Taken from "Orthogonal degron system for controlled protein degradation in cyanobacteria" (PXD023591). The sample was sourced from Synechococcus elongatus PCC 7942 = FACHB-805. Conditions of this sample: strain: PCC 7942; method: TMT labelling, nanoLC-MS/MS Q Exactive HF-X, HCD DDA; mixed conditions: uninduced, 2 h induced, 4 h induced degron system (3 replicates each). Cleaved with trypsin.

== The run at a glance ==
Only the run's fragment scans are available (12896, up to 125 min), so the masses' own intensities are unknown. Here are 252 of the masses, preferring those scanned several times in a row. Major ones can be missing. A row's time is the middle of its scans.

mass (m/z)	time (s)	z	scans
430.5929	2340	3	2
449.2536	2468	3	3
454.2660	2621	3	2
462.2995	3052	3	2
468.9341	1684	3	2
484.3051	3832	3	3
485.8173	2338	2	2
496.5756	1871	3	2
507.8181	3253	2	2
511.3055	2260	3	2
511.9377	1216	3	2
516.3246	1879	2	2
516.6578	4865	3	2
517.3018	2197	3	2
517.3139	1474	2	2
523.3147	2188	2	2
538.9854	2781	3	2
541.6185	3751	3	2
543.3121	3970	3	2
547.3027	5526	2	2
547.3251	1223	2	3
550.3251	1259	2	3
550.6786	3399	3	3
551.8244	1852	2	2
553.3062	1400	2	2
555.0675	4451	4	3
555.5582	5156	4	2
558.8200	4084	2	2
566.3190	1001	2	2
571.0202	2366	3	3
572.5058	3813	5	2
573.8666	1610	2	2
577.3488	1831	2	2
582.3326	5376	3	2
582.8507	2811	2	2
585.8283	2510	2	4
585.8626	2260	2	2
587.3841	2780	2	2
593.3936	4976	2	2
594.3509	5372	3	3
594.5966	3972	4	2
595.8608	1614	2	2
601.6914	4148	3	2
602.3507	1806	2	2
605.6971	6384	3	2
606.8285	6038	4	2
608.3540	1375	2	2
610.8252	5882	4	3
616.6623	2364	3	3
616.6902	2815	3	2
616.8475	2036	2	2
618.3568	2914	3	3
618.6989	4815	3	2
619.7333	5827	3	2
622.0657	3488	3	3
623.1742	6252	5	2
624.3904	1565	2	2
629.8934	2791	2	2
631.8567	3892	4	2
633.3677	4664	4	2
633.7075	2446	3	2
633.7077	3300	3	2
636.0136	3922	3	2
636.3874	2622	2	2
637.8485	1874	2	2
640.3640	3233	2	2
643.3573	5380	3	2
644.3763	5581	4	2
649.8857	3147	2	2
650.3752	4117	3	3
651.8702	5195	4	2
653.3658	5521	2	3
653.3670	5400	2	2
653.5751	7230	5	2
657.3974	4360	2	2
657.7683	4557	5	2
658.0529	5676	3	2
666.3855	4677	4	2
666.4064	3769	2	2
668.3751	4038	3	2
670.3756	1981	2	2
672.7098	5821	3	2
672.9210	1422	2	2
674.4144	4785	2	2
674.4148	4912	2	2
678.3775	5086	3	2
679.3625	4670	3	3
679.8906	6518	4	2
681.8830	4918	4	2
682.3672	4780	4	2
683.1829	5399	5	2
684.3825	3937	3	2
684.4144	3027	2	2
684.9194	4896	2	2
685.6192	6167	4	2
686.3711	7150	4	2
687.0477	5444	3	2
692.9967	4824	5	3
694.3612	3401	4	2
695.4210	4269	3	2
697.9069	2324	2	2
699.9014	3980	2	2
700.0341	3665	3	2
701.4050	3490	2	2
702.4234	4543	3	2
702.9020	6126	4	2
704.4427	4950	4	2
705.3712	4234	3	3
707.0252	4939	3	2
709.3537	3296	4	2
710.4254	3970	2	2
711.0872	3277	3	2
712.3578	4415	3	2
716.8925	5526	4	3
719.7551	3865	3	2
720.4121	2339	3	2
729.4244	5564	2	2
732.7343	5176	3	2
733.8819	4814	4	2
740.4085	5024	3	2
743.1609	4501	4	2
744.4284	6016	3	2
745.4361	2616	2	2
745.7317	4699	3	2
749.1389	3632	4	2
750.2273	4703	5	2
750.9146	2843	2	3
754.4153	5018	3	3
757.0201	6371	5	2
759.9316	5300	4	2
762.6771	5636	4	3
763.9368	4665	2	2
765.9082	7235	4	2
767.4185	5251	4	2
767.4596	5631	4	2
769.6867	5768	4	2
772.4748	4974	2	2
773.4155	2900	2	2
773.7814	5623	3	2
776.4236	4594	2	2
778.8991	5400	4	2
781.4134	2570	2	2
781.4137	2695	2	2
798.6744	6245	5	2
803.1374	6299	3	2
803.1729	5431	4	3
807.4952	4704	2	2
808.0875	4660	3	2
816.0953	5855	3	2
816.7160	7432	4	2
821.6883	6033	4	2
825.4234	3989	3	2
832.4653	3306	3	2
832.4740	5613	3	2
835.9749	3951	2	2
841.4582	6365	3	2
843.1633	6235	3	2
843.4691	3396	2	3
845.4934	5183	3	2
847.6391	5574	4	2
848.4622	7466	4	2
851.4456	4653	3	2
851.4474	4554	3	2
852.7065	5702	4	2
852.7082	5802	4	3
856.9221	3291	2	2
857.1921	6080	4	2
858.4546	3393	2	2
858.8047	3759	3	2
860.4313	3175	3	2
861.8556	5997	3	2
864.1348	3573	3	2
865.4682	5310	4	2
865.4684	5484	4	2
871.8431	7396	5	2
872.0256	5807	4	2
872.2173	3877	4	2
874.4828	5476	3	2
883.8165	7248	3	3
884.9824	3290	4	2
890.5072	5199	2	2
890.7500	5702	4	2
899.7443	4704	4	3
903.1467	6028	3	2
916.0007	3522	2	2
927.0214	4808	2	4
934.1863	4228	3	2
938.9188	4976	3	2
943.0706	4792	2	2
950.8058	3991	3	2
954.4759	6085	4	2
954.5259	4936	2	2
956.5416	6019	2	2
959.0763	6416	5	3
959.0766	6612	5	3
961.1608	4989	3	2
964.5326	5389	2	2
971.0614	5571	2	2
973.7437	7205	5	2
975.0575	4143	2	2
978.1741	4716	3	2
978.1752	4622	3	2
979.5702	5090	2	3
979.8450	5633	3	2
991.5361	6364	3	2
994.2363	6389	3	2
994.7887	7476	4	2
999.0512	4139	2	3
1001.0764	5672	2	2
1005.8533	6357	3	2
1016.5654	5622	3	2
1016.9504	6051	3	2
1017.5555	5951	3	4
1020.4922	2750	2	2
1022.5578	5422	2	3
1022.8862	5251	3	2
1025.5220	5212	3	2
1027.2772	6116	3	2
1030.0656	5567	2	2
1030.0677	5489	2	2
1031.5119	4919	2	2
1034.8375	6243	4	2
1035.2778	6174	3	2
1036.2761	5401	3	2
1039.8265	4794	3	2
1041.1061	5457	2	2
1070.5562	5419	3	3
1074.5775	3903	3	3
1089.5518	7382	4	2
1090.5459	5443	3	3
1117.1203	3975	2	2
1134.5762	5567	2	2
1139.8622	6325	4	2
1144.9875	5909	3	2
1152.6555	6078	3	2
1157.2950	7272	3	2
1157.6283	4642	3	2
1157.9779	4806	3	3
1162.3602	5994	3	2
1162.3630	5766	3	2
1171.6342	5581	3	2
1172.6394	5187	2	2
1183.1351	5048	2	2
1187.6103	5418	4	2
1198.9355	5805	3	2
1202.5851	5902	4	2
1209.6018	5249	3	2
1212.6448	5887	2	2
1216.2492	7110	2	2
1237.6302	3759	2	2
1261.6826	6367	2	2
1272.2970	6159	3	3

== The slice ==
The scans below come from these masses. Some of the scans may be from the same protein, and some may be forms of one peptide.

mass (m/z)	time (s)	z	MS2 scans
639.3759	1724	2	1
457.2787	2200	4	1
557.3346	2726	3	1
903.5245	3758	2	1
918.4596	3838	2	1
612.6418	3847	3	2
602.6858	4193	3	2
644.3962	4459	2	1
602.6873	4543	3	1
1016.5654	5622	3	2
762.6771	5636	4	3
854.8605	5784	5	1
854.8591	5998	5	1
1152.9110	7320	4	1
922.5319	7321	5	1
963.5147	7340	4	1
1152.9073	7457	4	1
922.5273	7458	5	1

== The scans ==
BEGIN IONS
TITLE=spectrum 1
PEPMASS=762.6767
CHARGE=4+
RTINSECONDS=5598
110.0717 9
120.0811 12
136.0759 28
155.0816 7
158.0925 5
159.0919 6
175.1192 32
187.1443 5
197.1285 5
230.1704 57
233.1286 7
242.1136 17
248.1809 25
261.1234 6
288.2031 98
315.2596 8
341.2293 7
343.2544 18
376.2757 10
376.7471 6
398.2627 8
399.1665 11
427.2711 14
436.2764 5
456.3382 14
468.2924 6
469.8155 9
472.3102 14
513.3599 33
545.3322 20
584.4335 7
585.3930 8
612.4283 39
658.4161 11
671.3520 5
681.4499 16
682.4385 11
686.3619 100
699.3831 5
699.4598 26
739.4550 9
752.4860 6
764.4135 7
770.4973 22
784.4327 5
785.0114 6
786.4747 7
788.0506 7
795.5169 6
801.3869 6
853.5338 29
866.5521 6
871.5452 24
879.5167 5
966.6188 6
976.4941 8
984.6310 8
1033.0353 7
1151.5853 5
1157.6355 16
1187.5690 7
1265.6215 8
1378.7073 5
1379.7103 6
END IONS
Matches:
  [TMT6plex]-LLGVSATLINK[TMT6plex]YEGSEIDPWDIR - 99%
Source protein: Uncharacterized protein (Synpcc7942_0013, Q31SC4)
Fragment ions: 136.0759 [immonium Y], 158.0925 [y1-NH3], 159.0919 [immonium W], 175.1192 [y1], 230.1704 [cleaved tag], 288.2031 [y2], 315.2596 [a1], 343.2544 [b1], 399.1665 [internal DPW], 456.3382 [b2], 472.3102 [internal NK[TMT6plex]], 513.3599 [b3], 584.4335 [a4], 585.3930 [internal INK[TMT6plex]], 612.4283 [b4], 681.4499 [b5-H2O], 686.3619 [y5], 699.4598 [b5], 752.4860 [b6-H2O], 764.4135 [internal NK[TMT6plex]YE], 770.4973 [b6], 785.0114 [b11++], 801.3869 [y6], 853.5338 [b7-H2O], 871.5452 [b7], 966.6188 [b8-H2O], 984.6310 [b8], 1187.5690 [y10]

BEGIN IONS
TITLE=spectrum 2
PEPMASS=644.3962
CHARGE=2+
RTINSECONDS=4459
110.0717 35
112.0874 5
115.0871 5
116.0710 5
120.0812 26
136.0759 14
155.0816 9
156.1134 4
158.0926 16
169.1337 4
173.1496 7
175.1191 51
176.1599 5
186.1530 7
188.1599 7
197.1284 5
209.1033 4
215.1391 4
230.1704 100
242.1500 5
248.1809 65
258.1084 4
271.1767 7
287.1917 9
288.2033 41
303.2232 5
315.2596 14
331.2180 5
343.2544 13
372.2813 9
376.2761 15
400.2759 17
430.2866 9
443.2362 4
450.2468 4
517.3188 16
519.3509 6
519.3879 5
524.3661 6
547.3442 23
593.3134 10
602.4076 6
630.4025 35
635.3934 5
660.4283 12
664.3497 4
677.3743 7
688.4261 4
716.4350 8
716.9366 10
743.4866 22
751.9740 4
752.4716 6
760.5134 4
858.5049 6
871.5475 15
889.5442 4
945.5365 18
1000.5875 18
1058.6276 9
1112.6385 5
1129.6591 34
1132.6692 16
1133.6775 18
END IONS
Matches:
  [TMT6plex]-LSSLLQEIR - 99%
Source protein: Uncharacterized protein (Synpcc7942_0013, Q31SC4)
Fragment ions: 112.0874 [immonium R-NH3], 158.0926 [y1-NH3], 175.1191 [y1], 230.1704 [cleaved tag], 271.1767 [y2-NH3], 288.2033 [y2], 315.2596 [a1], 343.2544 [b1], 430.2866 [b2], 517.3188 [b3], 602.4076 [a4], 630.4025 [b4], 635.3934 [p-H2O++], 743.4866 [b5], 858.5049 [y7], 871.5475 [b6], 945.5365 [y8], 1000.5875 [b7]

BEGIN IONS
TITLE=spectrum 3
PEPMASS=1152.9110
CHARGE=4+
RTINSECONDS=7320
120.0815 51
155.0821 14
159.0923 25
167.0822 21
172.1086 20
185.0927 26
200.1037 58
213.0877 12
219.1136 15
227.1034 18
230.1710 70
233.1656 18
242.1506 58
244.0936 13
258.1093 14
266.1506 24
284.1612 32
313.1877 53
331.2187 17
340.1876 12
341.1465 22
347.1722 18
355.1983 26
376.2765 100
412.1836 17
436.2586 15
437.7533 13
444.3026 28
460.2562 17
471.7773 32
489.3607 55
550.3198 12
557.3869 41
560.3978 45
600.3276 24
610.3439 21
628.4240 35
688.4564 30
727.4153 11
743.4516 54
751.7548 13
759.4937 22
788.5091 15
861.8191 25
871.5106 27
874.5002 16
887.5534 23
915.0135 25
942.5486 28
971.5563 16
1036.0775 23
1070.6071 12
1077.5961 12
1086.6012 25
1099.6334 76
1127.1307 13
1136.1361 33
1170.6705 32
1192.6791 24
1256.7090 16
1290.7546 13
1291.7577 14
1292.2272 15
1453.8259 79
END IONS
Matches:
  [TMT6plex]-TLLADQAQESGQK[TMT6plex]LETVIQAFIQALPSVAPDQAQALK[TMT6plex] - 99%
Source protein: Uncharacterized protein (Synpcc7942_0013, Q31SC4)
Fragment ions: 120.0815 [immonium F], 167.0822 [internal PS-H2O], 172.1086 [internal QA-CO], 185.0927 [internal PS], 200.1037 [internal QA], 213.0877 [internal PD], 219.1136 [internal AF], 230.1710 [cleaved tag], 242.1506 [internal IQ], 244.0936 [internal DQ], 258.1093 [internal QE], 266.1506 [internal PSV-H2O], 284.1612 [internal PSV], 313.1877 [internal IQA], 331.2187 [b1], 341.1465 [internal PDQ], 347.1722 [internal QAF], 355.1983 [internal PSVA], 376.2765 [y1], 412.1836 [internal APDQ], 444.3026 [b2], 460.2562 [internal IQAF], 489.3607 [y2], 550.3198 [y8++], 557.3869 [b3], 560.3978 [y3], 628.4240 [b4], 688.4564 [y4], 727.4153 [y12++], 743.4516 [b5], 759.4937 [y5], 871.5106 [b6], 874.5002 [y15-H2O++], 887.5534 [y6], 915.0135 [b13++], 942.5486 [b7], 971.5563 [b14++], 1036.0775 [b15++], 1070.6071 [b8], 1077.5961 [b16-H2O++], 1086.6012 [b16++], 1099.6334 [y8], 1127.1307 [b17-H2O++], 1136.1361 [b17++], 1170.6705 [y9], 1192.6791 [b18++], 1256.7090 [b19++], 1292.2272 [b20++], 1453.8259 [y12]

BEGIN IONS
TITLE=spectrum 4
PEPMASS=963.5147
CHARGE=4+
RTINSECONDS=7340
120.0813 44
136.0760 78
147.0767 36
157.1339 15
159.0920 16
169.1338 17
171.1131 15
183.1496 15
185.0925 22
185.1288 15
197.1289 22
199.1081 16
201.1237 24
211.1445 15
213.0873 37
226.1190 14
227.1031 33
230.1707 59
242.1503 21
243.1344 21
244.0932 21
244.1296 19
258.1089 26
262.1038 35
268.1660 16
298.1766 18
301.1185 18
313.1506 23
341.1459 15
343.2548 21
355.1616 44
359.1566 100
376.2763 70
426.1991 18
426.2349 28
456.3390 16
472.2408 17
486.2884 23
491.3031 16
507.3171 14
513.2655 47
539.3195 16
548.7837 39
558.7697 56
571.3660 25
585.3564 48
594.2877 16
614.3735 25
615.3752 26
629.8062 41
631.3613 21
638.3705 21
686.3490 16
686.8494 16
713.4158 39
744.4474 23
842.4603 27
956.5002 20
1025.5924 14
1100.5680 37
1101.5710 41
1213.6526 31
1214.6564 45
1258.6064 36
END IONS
Matches:
  [TMT6plex]-QQVQENC[Carbamidomethyl]AAIATALSAVIEVPVTPSQLLAM[Oxidation]LPDQ - 90%
Source protein: Uncharacterized protein (Synpcc7942_0013, Q31SC4)
Fragment ions: 147.0767 [y1], 226.1190 [internal ATA-H2O], 230.1707 [cleaved tag], 244.0932 [y2-H2O], 244.1296 [internal ATA], 262.1038 [y2], 298.1766 [internal PVT], 313.1506 [internal PSQ], 341.1459 [y3-H2O], 359.1566 [y3], 426.2349 [internal PSQL], 472.2408 [y4], 486.2884 [b2], 539.3195 [internal PSQLL], 585.3564 [b3], 713.4158 [b4], 842.4603 [b5], 956.5002 [b6], 1258.6064 [b9]

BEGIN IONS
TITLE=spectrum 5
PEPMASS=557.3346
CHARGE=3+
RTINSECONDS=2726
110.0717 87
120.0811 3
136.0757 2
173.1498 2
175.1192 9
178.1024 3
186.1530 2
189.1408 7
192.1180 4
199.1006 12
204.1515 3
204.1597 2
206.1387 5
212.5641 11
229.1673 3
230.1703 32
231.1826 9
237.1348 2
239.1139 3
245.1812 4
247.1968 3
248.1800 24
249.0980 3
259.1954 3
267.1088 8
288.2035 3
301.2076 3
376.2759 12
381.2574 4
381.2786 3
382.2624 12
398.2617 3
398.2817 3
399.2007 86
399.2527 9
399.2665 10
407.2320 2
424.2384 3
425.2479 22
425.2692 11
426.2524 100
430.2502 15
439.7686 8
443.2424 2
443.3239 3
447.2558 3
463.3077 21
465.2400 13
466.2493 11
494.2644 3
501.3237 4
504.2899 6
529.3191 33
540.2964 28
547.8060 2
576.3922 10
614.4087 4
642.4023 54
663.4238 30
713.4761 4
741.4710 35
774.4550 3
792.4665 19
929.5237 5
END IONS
Matches:
  [TMT6plex]-AEVLVHESLSK[TMT6plex] - 99%
Source protein: Uncharacterized protein (Synpcc7942_0013, Q31SC4)
Fragment ions: 110.0717 [immonium H], 230.1703 [cleaved tag], 237.1348 [internal VH], 239.1139 [internal HE-CO], 249.0980 [internal HE-H2O], 267.1088 [internal HE], 301.2076 [b1], 376.2759 [y1], 430.2502 [b2], 439.7686 [b6++], 463.3077 [y2], 501.3237 [a3], 504.2899 [b7++], 529.3191 [b3], 547.8060 [b8++], 576.3922 [y3], 614.4087 [a4], 642.4023 [b4], 663.4238 [y4], 713.4761 [a5], 741.4710 [b5], 774.4550 [y5-H2O], 792.4665 [y5], 929.5237 [y6]

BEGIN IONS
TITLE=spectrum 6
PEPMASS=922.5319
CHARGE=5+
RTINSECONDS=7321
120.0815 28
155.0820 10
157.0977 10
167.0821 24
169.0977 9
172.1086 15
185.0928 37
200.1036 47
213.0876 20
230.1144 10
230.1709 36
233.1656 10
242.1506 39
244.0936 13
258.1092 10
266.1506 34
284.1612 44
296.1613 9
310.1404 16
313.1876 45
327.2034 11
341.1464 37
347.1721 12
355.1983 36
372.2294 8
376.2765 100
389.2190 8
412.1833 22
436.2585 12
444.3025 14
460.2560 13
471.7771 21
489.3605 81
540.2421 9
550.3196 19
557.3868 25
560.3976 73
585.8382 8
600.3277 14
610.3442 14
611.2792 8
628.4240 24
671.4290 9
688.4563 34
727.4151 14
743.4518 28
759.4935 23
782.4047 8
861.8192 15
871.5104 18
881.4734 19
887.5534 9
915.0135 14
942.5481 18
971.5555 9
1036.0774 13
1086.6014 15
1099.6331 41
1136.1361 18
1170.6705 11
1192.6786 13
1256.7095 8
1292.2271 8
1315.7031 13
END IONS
Same neutral mass as scan 3, in a different charge state and at about the same time. The peaks in common include scan 3's y3, y4, y5, y6, y8, y8++, y9 and y12++.
Matches:
  [TMT6plex]-TLLADQAQESGQK[TMT6plex]LETVIQAFIQALPSVAPDQAQALK[TMT6plex] - 90%
Source protein: Uncharacterized protein (Synpcc7942_0013, Q31SC4)
Fragment ions: 120.0815 [immonium F], 157.0977 [internal PS-CO], 167.0821 [internal PS-H2O], 169.0977 [internal AP], 172.1086 [internal QA-CO], 185.0928 [internal PS], 200.1036 [internal QA], 213.0876 [internal PD], 230.1144 [internal QE-CO], 230.1709 [cleaved tag], 242.1506 [internal IQ], 244.0936 [internal DQ], 258.1092 [internal QE], 266.1506 [internal PSV-H2O], 284.1612 [internal PSV], 313.1876 [internal IQA], 341.1464 [internal PDQ], 347.1721 [internal QAF], 355.1983 [internal PSVA], 376.2765 [y1], 389.2190 [internal FIQ], 412.1833 [internal APDQ], 444.3025 [b2], 460.2560 [internal IQAF], 489.3605 [y2], 540.2421 [internal PDQAQ], 550.3196 [y8++], 557.3868 [b3], 560.3976 [y3], 585.8382 [y9++], 611.2792 [internal PDQAQA], 628.4240 [b4], 671.4290 [y4-NH3], 688.4563 [y4], 727.4151 [y12++], 743.4518 [b5], 759.4935 [y5], 871.5104 [b6], 887.5534 [y6], 915.0135 [b13++], 942.5481 [b7], 971.5555 [b14++], 1036.0774 [b15++], 1086.6014 [b16++], 1099.6331 [y8], 1136.1361 [b17++], 1170.6705 [y9], 1192.6786 [b18++], 1256.7095 [b19++], 1292.2271 [b20++]

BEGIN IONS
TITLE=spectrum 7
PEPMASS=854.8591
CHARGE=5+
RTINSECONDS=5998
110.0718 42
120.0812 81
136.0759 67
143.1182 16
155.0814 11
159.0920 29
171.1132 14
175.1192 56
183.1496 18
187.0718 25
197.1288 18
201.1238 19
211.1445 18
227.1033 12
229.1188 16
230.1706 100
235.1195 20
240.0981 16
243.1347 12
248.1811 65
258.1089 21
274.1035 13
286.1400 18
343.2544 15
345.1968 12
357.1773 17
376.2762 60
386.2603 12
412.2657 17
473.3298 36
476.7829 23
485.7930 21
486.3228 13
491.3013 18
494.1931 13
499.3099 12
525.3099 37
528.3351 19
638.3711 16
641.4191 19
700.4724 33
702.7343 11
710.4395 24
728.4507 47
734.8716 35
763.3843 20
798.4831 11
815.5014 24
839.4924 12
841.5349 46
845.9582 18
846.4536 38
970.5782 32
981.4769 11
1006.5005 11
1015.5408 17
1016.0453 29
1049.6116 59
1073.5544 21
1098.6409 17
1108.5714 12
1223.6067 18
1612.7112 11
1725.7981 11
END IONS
Matches:
  [TMT6plex]-LANLSLEQLDAVLSGEATADGQGRPLEQDPHDVLLSLR - 90%
Source protein: Uncharacterized protein (Synpcc7942_0013, Q31SC4)
Fragment ions: 110.0718 [immonium H], 175.1192 [y1], 230.1706 [cleaved tag], 240.0981 [internal GEA-H2O], 258.1089 [internal GEA], 274.1035 [internal SGE], 286.1400 [internal DAV], 343.2544 [b1], 357.1773 [internal QLD], 476.7829 [y8++], 525.3099 [y9++], 528.3351 [b3], 641.4191 [b4], 700.4724 [y6], 710.4395 [b5-H2O], 728.4507 [b5], 815.5014 [y7], 841.5349 [b6], 970.5782 [b7], 1015.5408 [y18++], 1016.0453 [y18++ 13C], 1049.6116 [y9], 1098.6409 [b8], 1108.5714 [y20++]

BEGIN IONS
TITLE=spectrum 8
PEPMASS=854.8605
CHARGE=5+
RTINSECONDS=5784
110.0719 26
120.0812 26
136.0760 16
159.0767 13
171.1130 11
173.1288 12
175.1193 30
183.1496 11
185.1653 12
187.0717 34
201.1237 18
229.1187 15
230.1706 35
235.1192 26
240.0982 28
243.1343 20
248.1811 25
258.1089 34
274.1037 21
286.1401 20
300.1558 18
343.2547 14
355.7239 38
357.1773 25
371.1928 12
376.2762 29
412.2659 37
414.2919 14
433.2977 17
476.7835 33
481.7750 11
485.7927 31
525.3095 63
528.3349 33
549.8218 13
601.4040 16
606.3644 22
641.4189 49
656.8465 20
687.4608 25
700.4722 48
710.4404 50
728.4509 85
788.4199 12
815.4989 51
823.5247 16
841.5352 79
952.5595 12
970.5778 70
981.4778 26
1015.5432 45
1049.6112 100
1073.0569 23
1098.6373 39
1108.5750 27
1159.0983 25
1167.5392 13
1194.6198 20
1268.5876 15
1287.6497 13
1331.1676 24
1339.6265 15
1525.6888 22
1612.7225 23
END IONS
The same precursor as scan 7, but 4 min earlier. Shared peaks include scan 7's y1, y6, y7, y8++, y9, y9++, y18++ and y20++.
Matches:
  [TMT6plex]-LANLSLEQLDAVLSGEATADGQGRPLEQDPHDVLLSLR - 99%
Source protein: Uncharacterized protein (Synpcc7942_0013, Q31SC4)
Fragment ions: 110.0719 [immonium H], 159.0767 [internal DA-CO], 171.1130 [internal AV], 173.1288 [internal LS-CO], 175.1193 [y1], 187.0717 [internal DA], 201.1237 [internal LS], 229.1187 [internal LD], 230.1706 [cleaved tag], 235.1192 [internal PH], 240.0982 [internal EQ-H2O], 243.1343 [internal LE], 258.1089 [internal EQ], 274.1037 [internal SGE], 286.1401 [internal DAV], 300.1558 [internal LDA], 343.2547 [b1], 357.1773 [internal QLD], 371.1928 [internal LEQ], 414.2919 [b2], 476.7835 [y8++], 525.3095 [y9++], 528.3349 [b3], 601.4040 [y5], 641.4189 [b4], 700.4722 [y6], 710.4404 [b5-H2O], 728.4509 [b5], 815.4989 [y7], 823.5247 [b6-H2O], 841.5352 [b6], 952.5595 [y8], 970.5778 [b7], 1015.5432 [y18++], 1049.6112 [y9], 1073.0569 [y19++], 1098.6373 [b8], 1108.5750 [y20++], 1159.0983 [y21++], 1194.6198 [y22++], 1287.6497 [y24++], 1331.1676 [y25++]

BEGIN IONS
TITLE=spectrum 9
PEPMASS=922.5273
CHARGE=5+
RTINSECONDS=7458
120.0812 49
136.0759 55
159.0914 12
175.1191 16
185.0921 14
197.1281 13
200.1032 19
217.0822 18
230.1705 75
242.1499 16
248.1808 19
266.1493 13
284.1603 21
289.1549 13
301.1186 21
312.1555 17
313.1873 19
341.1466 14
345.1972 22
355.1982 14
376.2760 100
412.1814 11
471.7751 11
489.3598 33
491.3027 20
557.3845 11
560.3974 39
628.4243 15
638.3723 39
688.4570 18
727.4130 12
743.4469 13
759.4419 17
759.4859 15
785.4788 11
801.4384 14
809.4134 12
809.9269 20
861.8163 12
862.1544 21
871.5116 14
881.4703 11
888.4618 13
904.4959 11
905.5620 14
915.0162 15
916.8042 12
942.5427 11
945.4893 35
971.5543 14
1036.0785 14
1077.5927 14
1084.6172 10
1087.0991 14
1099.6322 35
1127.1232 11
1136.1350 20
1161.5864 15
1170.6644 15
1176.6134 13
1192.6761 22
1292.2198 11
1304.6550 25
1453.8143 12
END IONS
Same neutral mass as scan 3, at another charge, but 2 min later. Shared peaks include scan 3's y2, y3, y4, y5, y8, y9, y12 and y12++.
Matches:
  [TMT6plex]-TLLADQAQESGQK[TMT6plex]LETVIQAFIQALPSVAPDQAQALK[TMT6plex] - 99%
Source protein: Uncharacterized protein (Synpcc7942_0013, Q31SC4)
Fragment ions: 120.0812 [immonium F], 230.1705 [cleaved tag], 266.1493 [internal PSV-H2O], 284.1603 [internal PSV], 313.1873 [internal IQA], 341.1466 [internal PDQ], 355.1982 [internal PSVA], 376.2760 [y1], 412.1814 [internal APDQ], 489.3598 [y2], 557.3845 [b3], 560.3974 [y3], 628.4243 [b4], 688.4570 [y4], 727.4130 [y12++], 743.4469 [b5], 759.4859 [y5], 871.5116 [b6], 915.0162 [b13++], 942.5427 [b7], 971.5543 [b14++], 1036.0785 [b15++], 1077.5927 [b16-H2O++], 1099.6322 [y8], 1127.1232 [b17-H2O++], 1136.1350 [b17++], 1170.6644 [y9], 1192.6761 [b18++], 1292.2198 [b20++], 1453.8143 [y12]

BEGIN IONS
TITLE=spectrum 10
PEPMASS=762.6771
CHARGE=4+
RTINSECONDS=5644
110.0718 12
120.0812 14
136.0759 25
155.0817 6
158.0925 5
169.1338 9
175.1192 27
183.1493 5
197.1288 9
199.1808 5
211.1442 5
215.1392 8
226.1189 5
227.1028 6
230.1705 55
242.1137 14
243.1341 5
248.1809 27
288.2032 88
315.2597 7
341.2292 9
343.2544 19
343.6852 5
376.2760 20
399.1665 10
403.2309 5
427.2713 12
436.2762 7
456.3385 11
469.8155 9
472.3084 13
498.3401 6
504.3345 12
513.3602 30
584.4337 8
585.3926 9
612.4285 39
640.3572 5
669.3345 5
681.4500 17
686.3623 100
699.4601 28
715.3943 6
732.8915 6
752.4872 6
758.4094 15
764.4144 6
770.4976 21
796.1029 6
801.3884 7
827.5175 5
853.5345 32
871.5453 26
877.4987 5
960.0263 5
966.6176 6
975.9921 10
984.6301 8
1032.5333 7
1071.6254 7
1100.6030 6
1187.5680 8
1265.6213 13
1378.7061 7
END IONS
Same precursor as scan 1. Shared peaks include that scan's b6, b7, b8, y1, y2, y5, y6 and y10.
Matches:
  [TMT6plex]-LLGVSATLINK[TMT6plex]YEGSEIDPWDIR - 99%
Source protein: Uncharacterized protein (Synpcc7942_0013, Q31SC4)
Fragment ions: 136.0759 [immonium Y], 158.0925 [y1-NH3], 175.1192 [y1], 197.1288 [internal TL-H2O], 215.1392 [internal TL], 230.1705 [cleaved tag], 243.1341 [internal EI], 288.2032 [y2], 315.2597 [a1], 343.2544 [b1], 343.6852 [y5++], 399.1665 [internal DPW], 403.2309 [y3], 456.3385 [b2], 472.3084 [internal NK[TMT6plex]], 513.3602 [b3], 584.4337 [a4], 585.3926 [internal INK[TMT6plex]], 612.4285 [b4], 669.3345 [y5-NH3], 681.4500 [b5-H2O], 686.3623 [y5], 699.4601 [b5], 752.4872 [b6-H2O], 764.4144 [internal NK[TMT6plex]YE], 770.4976 [b6], 801.3884 [y6], 853.5345 [b7-H2O], 871.5453 [b7], 966.6176 [b8-H2O], 975.9921 [y14++], 984.6301 [b8], 1032.5333 [y15++], 1187.5680 [y10]

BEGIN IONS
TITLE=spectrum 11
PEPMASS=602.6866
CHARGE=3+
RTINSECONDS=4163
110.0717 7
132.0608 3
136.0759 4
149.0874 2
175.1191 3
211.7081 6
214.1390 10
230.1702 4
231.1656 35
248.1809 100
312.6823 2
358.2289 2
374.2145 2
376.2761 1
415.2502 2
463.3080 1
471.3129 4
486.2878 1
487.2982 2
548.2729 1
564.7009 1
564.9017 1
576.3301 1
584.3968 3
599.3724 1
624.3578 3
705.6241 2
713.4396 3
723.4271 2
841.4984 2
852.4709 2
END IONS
Matches:
  [TMT6plex]-QLIEQLEVHIQAR - 99%
Source protein: Uncharacterized protein (Synpcc7942_0013, Q31SC4)
Fragment ions: 110.0717 [immonium H], 175.1191 [y1], 230.1702 [cleaved tag], 312.6823 [y5++], 358.2289 [b1], 374.2145 [y3], 471.3129 [b2], 487.2982 [y4], 584.3968 [b3], 624.3578 [y5], 713.4396 [b4], 723.4271 [y6], 841.4984 [b5], 852.4709 [y7]

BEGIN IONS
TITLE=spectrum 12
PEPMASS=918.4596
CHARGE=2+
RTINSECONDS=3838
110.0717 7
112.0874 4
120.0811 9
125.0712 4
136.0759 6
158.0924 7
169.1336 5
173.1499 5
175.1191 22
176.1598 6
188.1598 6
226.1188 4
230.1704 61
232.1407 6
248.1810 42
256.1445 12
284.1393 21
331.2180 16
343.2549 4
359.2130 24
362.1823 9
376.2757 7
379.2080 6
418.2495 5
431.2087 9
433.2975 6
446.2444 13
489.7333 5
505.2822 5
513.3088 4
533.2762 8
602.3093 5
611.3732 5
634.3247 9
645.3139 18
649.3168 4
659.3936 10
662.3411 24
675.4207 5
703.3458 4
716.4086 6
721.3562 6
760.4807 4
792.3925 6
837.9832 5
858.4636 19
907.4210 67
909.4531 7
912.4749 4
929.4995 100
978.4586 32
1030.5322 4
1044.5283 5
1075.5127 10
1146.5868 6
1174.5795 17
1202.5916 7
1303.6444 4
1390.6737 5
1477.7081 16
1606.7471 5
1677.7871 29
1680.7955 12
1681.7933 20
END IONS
Matches:
  [TMT6plex]-ESSTSADAPVPWFGR - 99%
Source protein: Uncharacterized protein (Synpcc7942_0013, Q31SC4)
Fragment ions: 112.0874 [immonium R-NH3], 120.0811 [immonium F], 158.0924 [y1-NH3], 175.1191 [y1], 230.1704 [cleaved tag], 232.1407 [y2], 256.1445 [internal PW-CO], 284.1393 [internal PW], 331.2180 [a1], 359.2130 [b1], 362.1823 [y3-NH3], 379.2080 [y3], 418.2495 [a2], 431.2087 [internal PWF], 446.2444 [b2], 505.2822 [a3], 533.2762 [b3], 634.3247 [b4], 645.3139 [y5-NH3], 662.3411 [y5], 703.3458 [b5-H2O], 721.3562 [b5], 792.3925 [b6], 858.4636 [y7], 907.4210 [b7], 909.4531 [p-H2O++], 912.4749 [y8-NH3], 929.4995 [y8], 978.4586 [b8], 1044.5283 [y9], 1075.5127 [b9], 1146.5868 [a10], 1174.5795 [b10], 1202.5916 [y11], 1303.6444 [y12], 1390.6737 [y13], 1477.7081 [y14]

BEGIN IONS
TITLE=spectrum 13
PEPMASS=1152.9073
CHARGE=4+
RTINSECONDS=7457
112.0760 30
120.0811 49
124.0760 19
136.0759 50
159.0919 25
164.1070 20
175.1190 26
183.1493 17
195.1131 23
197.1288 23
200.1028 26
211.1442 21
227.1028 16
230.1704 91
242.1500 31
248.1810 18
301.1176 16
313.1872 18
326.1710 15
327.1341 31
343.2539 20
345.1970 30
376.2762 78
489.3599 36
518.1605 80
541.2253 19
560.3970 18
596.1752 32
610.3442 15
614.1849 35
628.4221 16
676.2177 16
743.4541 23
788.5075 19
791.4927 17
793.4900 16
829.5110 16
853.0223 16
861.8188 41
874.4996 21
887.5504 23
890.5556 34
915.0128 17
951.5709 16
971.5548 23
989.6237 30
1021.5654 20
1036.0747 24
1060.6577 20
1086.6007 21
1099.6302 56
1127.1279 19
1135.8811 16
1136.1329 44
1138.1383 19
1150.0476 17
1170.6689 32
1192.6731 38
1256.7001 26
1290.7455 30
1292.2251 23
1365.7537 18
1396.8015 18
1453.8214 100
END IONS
Same neutral mass as scan 9, at another charge and at about the same time. Shared peaks include scan 9's b18++, b20++, y1, y2, y3, y8, y9 and y12.
Matches:
  [TMT6plex]-TLLADQAQESGQK[TMT6plex]LETVIQAFIQALPSVAPDQAQALK[TMT6plex] - 98%
Source protein: Uncharacterized protein (Synpcc7942_0013, Q31SC4)
Fragment ions: 120.0811 [immonium F], 230.1704 [cleaved tag], 313.1872 [internal IQA], 376.2762 [y1], 489.3599 [y2], 560.3970 [y3], 628.4221 [b4], 743.4541 [b5], 874.4996 [y15-H2O++], 887.5504 [y6], 915.0128 [b13++], 971.5548 [b14++], 1036.0747 [b15++], 1086.6007 [b16++], 1099.6302 [y8], 1127.1279 [b17-H2O++], 1136.1329 [b17++], 1170.6689 [y9], 1192.6731 [b18++], 1256.7001 [b19++], 1292.2251 [b20++], 1365.7537 [b21++], 1453.8214 [y12]

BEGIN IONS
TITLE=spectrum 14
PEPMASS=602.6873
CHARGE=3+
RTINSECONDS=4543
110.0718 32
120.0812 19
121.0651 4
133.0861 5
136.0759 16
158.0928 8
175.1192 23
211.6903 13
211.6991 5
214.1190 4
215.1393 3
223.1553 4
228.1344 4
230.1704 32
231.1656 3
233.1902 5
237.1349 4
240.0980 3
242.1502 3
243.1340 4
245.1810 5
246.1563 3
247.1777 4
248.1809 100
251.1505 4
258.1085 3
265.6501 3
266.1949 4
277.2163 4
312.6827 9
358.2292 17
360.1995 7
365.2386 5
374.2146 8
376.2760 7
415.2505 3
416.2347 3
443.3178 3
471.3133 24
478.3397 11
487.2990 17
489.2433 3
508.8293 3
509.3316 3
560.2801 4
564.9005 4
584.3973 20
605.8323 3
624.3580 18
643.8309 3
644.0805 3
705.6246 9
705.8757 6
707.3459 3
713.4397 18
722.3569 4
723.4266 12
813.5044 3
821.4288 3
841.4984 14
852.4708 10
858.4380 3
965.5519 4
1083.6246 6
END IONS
The same precursor as scan 11, but 6 min later. Shared peaks include scan 11's b5, y1, y3, y4, y5, y5++, y6 and y7.
Matches:
  [TMT6plex]-QLIEQLEVHIQAR - 99%
Source protein: Uncharacterized protein (Synpcc7942_0013, Q31SC4)
Fragment ions: 110.0718 [immonium H], 158.0928 [y1-NH3], 175.1192 [y1], 215.1393 [internal IE-CO], 223.1553 [internal HI-CO], 230.1704 [cleaved tag], 237.1349 [internal VH], 240.0980 [internal EQ-H2O], 242.1502 [internal QL], 243.1340 [internal IE], 246.1563 [y2], 251.1505 [internal HI], 258.1085 [internal EQ], 312.6827 [y5++], 358.2292 [b1], 374.2146 [y3], 443.3178 [a2], 471.3133 [b2], 487.2990 [y4], 584.3973 [b3], 624.3580 [y5], 713.4397 [b4], 723.4266 [y6], 813.5044 [a5], 841.4984 [b5], 852.4708 [y7], 965.5519 [y8], 1083.6246 [b7]

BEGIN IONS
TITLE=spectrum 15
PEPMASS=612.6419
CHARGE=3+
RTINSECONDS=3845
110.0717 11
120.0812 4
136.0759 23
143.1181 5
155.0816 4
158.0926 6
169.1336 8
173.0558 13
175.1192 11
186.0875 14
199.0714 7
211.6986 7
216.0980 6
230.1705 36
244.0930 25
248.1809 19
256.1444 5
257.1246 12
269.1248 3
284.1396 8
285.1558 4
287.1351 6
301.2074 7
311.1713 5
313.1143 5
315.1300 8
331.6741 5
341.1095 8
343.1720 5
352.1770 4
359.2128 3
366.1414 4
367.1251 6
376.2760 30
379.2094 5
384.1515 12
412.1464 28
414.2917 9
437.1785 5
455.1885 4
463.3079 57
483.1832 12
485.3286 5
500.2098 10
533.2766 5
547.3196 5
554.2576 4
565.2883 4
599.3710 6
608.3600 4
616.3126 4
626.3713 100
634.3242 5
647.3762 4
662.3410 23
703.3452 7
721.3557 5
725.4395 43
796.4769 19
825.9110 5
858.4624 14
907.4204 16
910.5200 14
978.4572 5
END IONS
Same neutral mass as scan 12, in a different charge state and at about the same time. Shared peaks include scan 12's b4, b5, b7, b8, y1, y3, y5 and y7.
Matches:
  [TMT6plex]-ESSTSADAPVPWFGR - 99%
Source protein: Uncharacterized protein (Synpcc7942_0013, Q31SC4)
Fragment ions: 120.0812 [immonium F], 158.0926 [y1-NH3], 175.1192 [y1], 230.1705 [cleaved tag], 331.6741 [y5++], 359.2128 [b1], 379.2094 [y3], 533.2766 [b3], 565.2883 [y4], 616.3126 [b4-H2O], 634.3242 [b4], 662.3410 [y5], 703.3452 [b5-H2O], 721.3557 [b5], 858.4624 [y7], 907.4204 [b7], 978.4572 [b8]

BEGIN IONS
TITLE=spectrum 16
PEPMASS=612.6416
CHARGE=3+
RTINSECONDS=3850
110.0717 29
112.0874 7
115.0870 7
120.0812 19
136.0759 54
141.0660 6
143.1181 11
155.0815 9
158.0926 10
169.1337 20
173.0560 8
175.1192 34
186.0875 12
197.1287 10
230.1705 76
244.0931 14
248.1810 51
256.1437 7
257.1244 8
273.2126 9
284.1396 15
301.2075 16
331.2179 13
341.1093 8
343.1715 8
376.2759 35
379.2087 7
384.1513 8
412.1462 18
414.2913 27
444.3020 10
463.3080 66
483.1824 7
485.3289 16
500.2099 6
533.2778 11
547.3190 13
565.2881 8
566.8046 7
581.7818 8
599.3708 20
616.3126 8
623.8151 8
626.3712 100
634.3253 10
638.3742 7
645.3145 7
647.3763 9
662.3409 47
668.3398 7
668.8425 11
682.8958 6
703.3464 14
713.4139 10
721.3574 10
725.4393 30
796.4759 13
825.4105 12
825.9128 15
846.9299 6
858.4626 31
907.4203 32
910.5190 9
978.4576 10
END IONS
Same precursor as scan 15 and at about the same time. Shared peaks include scan 15's b5, b7, b8, y1, y3, y4, y5 and y7.
Matches:
  [TMT6plex]-ESSTSADAPVPWFGR - 99%
Source protein: Uncharacterized protein (Synpcc7942_0013, Q31SC4)
Fragment ions: 112.0874 [immonium R-NH3], 120.0812 [immonium F], 158.0926 [y1-NH3], 175.1192 [y1], 230.1705 [cleaved tag], 331.2179 [a1], 379.2087 [y3], 533.2778 [b3], 565.2881 [y4], 616.3126 [b4-H2O], 634.3253 [b4], 645.3145 [y5-NH3], 662.3409 [y5], 703.3464 [b5-H2O], 721.3574 [b5], 858.4626 [y7], 907.4203 [b7], 978.4576 [b8]

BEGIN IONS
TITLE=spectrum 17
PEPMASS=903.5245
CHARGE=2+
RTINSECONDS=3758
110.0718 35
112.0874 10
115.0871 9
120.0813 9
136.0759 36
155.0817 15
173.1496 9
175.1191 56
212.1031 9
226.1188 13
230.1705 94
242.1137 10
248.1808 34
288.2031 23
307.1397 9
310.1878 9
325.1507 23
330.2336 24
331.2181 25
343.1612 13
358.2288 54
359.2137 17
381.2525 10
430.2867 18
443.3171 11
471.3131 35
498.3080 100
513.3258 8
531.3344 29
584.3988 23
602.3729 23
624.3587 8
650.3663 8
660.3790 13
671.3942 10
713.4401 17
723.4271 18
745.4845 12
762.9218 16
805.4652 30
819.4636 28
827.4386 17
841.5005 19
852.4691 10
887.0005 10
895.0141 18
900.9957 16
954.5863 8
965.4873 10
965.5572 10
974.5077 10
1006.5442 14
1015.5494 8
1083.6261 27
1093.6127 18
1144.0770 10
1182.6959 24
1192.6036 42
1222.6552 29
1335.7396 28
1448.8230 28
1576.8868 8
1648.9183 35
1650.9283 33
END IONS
The same neutral mass as scan 11, in a different charge state, but 7 min earlier. The peaks in common include scan 11's b2, b3, b4, b5, y1, y5, y6 and y7.
Matches:
  [TMT6plex]-QLIEQLEVHIQAR - 99%
Source protein: Uncharacterized protein (Synpcc7942_0013, Q31SC4)
Fragment ions: 110.0718 [immonium H], 112.0874 [immonium R-NH3], 175.1191 [y1], 230.1705 [cleaved tag], 330.2336 [a1], 358.2288 [b1], 443.3171 [a2], 471.3131 [b2], 584.3988 [b3], 624.3587 [y5], 660.3790 [b9++], 713.4401 [b4], 723.4271 [y6], 841.5005 [b5], 852.4691 [y7], 895.0141 [p-NH3++], 954.5863 [b6], 965.5572 [y8], 1083.6261 [b7], 1093.6127 [y9], 1182.6959 [b8], 1222.6552 [y10], 1335.7396 [y11], 1448.8230 [y12]

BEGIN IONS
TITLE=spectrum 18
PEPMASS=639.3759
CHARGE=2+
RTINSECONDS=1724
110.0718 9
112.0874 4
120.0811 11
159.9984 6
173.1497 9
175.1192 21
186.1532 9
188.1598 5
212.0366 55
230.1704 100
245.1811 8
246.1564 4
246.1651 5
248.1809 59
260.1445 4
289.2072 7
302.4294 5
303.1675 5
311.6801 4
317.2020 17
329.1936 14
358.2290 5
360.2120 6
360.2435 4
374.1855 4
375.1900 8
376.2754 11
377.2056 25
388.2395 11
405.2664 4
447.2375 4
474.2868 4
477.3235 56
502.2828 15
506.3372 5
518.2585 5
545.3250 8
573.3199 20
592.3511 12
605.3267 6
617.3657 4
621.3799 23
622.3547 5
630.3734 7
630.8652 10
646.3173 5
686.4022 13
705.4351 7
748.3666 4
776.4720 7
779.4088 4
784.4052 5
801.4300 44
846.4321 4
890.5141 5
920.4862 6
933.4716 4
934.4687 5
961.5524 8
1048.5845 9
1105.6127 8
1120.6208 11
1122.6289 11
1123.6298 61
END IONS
Matches:
  [TMT6plex]-SANALDTK[TMT6plex] - 99%
Source protein: Uncharacterized protein (Synpcc7942_0013, Q31SC4)
Fragment ions: 230.1704 [cleaved tag], 289.2072 [a1], 317.2020 [b1], 360.2435 [a2], 376.2754 [y1], 388.2395 [b2], 474.2868 [a3], 477.3235 [y2], 502.2828 [b3], 545.3250 [a4], 573.3199 [b4], 592.3511 [y3], 630.3734 [p-H2O++], 630.8652 [p-NH3++], 686.4022 [b5], 705.4351 [y4], 776.4720 [y5], 784.4052 [b6-NH3], 801.4300 [b6], 890.5141 [y6], 961.5524 [y7]
Apparently also in the isolation window: [TMT6plex]-QC[Carbamidomethyl]QTVSFIVHRPGR [z=3] - 175.1192 [y1], 329.1936 [y3], 518.2585 [b2], 622.3547 [y5], 646.3173 [b3], 846.4321 [b5], 933.4716 [b6]

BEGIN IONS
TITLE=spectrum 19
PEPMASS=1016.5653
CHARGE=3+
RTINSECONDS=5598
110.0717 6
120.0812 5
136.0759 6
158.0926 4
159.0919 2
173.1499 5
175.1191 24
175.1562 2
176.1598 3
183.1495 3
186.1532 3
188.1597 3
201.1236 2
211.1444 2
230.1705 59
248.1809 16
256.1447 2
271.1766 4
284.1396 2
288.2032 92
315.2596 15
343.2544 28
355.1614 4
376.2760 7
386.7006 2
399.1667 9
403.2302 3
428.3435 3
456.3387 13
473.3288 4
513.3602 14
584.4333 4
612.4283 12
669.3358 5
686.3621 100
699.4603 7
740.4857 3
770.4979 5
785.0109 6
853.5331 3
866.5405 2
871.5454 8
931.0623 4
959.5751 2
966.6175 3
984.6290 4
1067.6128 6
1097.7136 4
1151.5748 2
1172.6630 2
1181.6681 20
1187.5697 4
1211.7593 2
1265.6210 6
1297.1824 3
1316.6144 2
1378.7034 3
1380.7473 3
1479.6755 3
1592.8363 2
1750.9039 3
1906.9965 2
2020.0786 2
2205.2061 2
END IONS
Same neutral mass as scan 1, in a different charge state and at about the same time. Shared peaks include that scan's b6, b7, b8, b11++, y1, y2, y5 and y10.
Matches:
  [TMT6plex]-LLGVSATLINK[TMT6plex]YEGSEIDPWDIR - 99%
Source protein: Uncharacterized protein (Synpcc7942_0013, Q31SC4)
Fragment ions: 136.0759 [immonium Y], 158.0926 [y1-NH3], 159.0919 [immonium W], 175.1191 [y1], 230.1705 [cleaved tag], 256.1447 [internal PW-CO], 271.1766 [y2-NH3], 284.1396 [internal PW], 288.2032 [y2], 315.2596 [a1], 343.2544 [b1], 399.1667 [internal DPW], 403.2302 [y3], 428.3435 [a2], 456.3387 [b2], 513.3602 [b3], 584.4333 [a4], 612.4283 [b4], 669.3358 [y5-NH3], 686.3621 [y5], 699.4603 [b5], 770.4979 [b6], 785.0109 [b11++], 853.5331 [b7-H2O], 866.5405 [b12++], 871.5454 [b7], 931.0623 [b13++], 959.5751 [b14++], 966.6175 [b8-H2O], 984.6290 [b8], 1067.6128 [b16++], 1097.7136 [b9], 1172.6630 [b18-H2O++], 1181.6681 [b18++], 1187.5697 [y10], 1211.7593 [b10], 1316.6144 [y11], 1380.7473 [b21++], 1479.6755 [y12]

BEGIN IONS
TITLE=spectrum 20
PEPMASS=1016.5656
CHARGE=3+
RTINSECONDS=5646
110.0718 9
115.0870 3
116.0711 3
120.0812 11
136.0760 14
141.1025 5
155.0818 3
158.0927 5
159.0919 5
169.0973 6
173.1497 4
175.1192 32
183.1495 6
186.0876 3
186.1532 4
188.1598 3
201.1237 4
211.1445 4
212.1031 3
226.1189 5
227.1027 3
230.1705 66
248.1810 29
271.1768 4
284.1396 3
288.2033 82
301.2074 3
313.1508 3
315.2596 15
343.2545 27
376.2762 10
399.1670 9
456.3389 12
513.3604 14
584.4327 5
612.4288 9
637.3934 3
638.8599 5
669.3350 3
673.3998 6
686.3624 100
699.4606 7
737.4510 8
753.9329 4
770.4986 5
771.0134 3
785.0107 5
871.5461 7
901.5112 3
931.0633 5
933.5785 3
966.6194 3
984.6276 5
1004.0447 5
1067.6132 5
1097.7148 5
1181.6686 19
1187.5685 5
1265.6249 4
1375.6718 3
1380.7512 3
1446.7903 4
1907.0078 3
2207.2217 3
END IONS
The same precursor as scan 19. Recurring here: scan 19's b13++, b16++, b18++, b21++, y1, y2, y5 and y10.
Matches:
  [TMT6plex]-LLGVSATLINK[TMT6plex]YEGSEIDPWDIR - 99%
Source protein: Uncharacterized protein (Synpcc7942_0013, Q31SC4)
Fragment ions: 136.0760 [immonium Y], 158.0927 [y1-NH3], 159.0919 [immonium W], 175.1192 [y1], 230.1705 [cleaved tag], 271.1768 [y2-NH3], 284.1396 [internal PW], 288.2033 [y2], 315.2596 [a1], 343.2545 [b1], 399.1670 [internal DPW], 456.3389 [b2], 513.3604 [b3], 584.4327 [a4], 612.4288 [b4], 669.3350 [y5-NH3], 686.3624 [y5], 699.4606 [b5], 770.4986 [b6], 785.0107 [b11++], 871.5461 [b7], 931.0633 [b13++], 966.6194 [b8-H2O], 984.6276 [b8], 1067.6132 [b16++], 1097.7148 [b9], 1181.6686 [b18++], 1187.5685 [y10], 1380.7512 [b21++]

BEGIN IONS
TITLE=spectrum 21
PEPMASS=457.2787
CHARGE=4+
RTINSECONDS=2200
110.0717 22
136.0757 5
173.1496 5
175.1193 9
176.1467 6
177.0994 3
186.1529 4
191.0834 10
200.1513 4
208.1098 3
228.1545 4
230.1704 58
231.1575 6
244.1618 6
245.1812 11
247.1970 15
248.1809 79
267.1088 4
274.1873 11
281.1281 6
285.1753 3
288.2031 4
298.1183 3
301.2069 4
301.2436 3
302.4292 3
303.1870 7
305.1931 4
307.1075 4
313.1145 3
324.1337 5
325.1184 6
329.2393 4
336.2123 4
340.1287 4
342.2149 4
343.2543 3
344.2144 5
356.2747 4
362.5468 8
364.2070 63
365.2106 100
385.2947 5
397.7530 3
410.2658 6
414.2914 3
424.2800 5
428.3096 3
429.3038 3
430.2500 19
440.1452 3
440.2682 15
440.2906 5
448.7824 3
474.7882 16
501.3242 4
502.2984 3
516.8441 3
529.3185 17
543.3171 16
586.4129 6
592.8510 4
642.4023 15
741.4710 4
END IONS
Relative to scan 5, this peptide measures about 156.10 Da heavier. Shared peaks include that scan's b1, b2, b3, b4 and b5.
Matches:
  [TMT6plex]-AEVLVHESLSK[TMT6plex]R - 99%
Source protein: Uncharacterized protein (Synpcc7942_0013, Q31SC4)
Fragment ions: 110.0717 [immonium H], 175.1193 [y1], 230.1704 [cleaved tag], 301.2069 [b1], 362.5468 [y7+++], 410.2658 [y5++], 430.2500 [b2], 474.7882 [y6++], 501.3242 [a3], 529.3185 [b3], 543.3171 [y7++], 592.8510 [y8++], 642.4023 [b4], 741.4710 [b5]

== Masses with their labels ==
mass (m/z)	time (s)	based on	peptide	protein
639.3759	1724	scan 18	[TMT6plex]-SANALDTK[TMT6plex]	Uncharacterized protein (Q31SC4)
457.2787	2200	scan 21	[TMT6plex]-AEVLVHESLSK[TMT6plex]R	Uncharacterized protein (Q31SC4)
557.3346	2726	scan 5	[TMT6plex]-AEVLVHESLSK[TMT6plex]	Uncharacterized protein (Q31SC4)
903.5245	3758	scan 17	[TMT6plex]-QLIEQLEVHIQAR	Uncharacterized protein (Q31SC4)
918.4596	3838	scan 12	[TMT6plex]-ESSTSADAPVPWFGR	Uncharacterized protein (Q31SC4)
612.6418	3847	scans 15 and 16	[TMT6plex]-ESSTSADAPVPWFGR	Uncharacterized protein (Q31SC4)
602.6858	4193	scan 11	[TMT6plex]-QLIEQLEVHIQAR	Uncharacterized protein (Q31SC4)
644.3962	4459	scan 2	[TMT6plex]-LSSLLQEIR	Uncharacterized protein (Q31SC4)
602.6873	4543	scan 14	[TMT6plex]-QLIEQLEVHIQAR	Uncharacterized protein (Q31SC4)
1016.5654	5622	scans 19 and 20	[TMT6plex]-LLGVSATLINK[TMT6plex]YEGSEIDPWDIR	Uncharacterized protein (Q31SC4)
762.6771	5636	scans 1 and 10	[TMT6plex]-LLGVSATLINK[TMT6plex]YEGSEIDPWDIR	Uncharacterized protein (Q31SC4)
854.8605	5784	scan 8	[TMT6plex]-LANLSLEQLDAVLSGEATADGQGRPLEQDPHDVLLSLR	Uncharacterized protein (Q31SC4)
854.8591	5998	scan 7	[TMT6plex]-LANLSLEQLDAVLSGEATADGQGRPLEQDPHDVLLSLR	Uncharacterized protein (Q31SC4)
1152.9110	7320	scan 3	[TMT6plex]-TLLADQAQESGQK[TMT6plex]LETVIQAFIQALPSVAPDQAQALK[TMT6plex]	Uncharacterized protein (Q31SC4)
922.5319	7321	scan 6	[TMT6plex]-TLLADQAQESGQK[TMT6plex]LETVIQAFIQALPSVAPDQAQALK[TMT6plex]	Uncharacterized protein (Q31SC4)
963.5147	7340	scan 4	[TMT6plex]-QQVQENC[Carbamidomethyl]AAIATALSAVIEVPVTPSQLLAM[Oxidation]LPDQ	Uncharacterized protein (Q31SC4)
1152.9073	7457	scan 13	[TMT6plex]-TLLADQAQESGQK[TMT6plex]LETVIQAFIQALPSVAPDQAQALK[TMT6plex]	Uncharacterized protein (Q31SC4)
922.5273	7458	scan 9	[TMT6plex]-TLLADQAQESGQK[TMT6plex]LETVIQAFIQALPSVAPDQAQALK[TMT6plex]	Uncharacterized protein (Q31SC4)

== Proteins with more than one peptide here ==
- Scans 1, 2, 3, 4, 5, 6, 7, 8, 9, 10, 11, 12, 13, 14, 15, 16, 17, 18, 19, 20 and 21: 10 peptides of Uncharacterized protein (Synpcc7942_0013, Q31SC4). These scans cover residues 2-9, 17-25, 37-48, 53-75, 85-150, 154-190 and 202-235 of its 235 residues.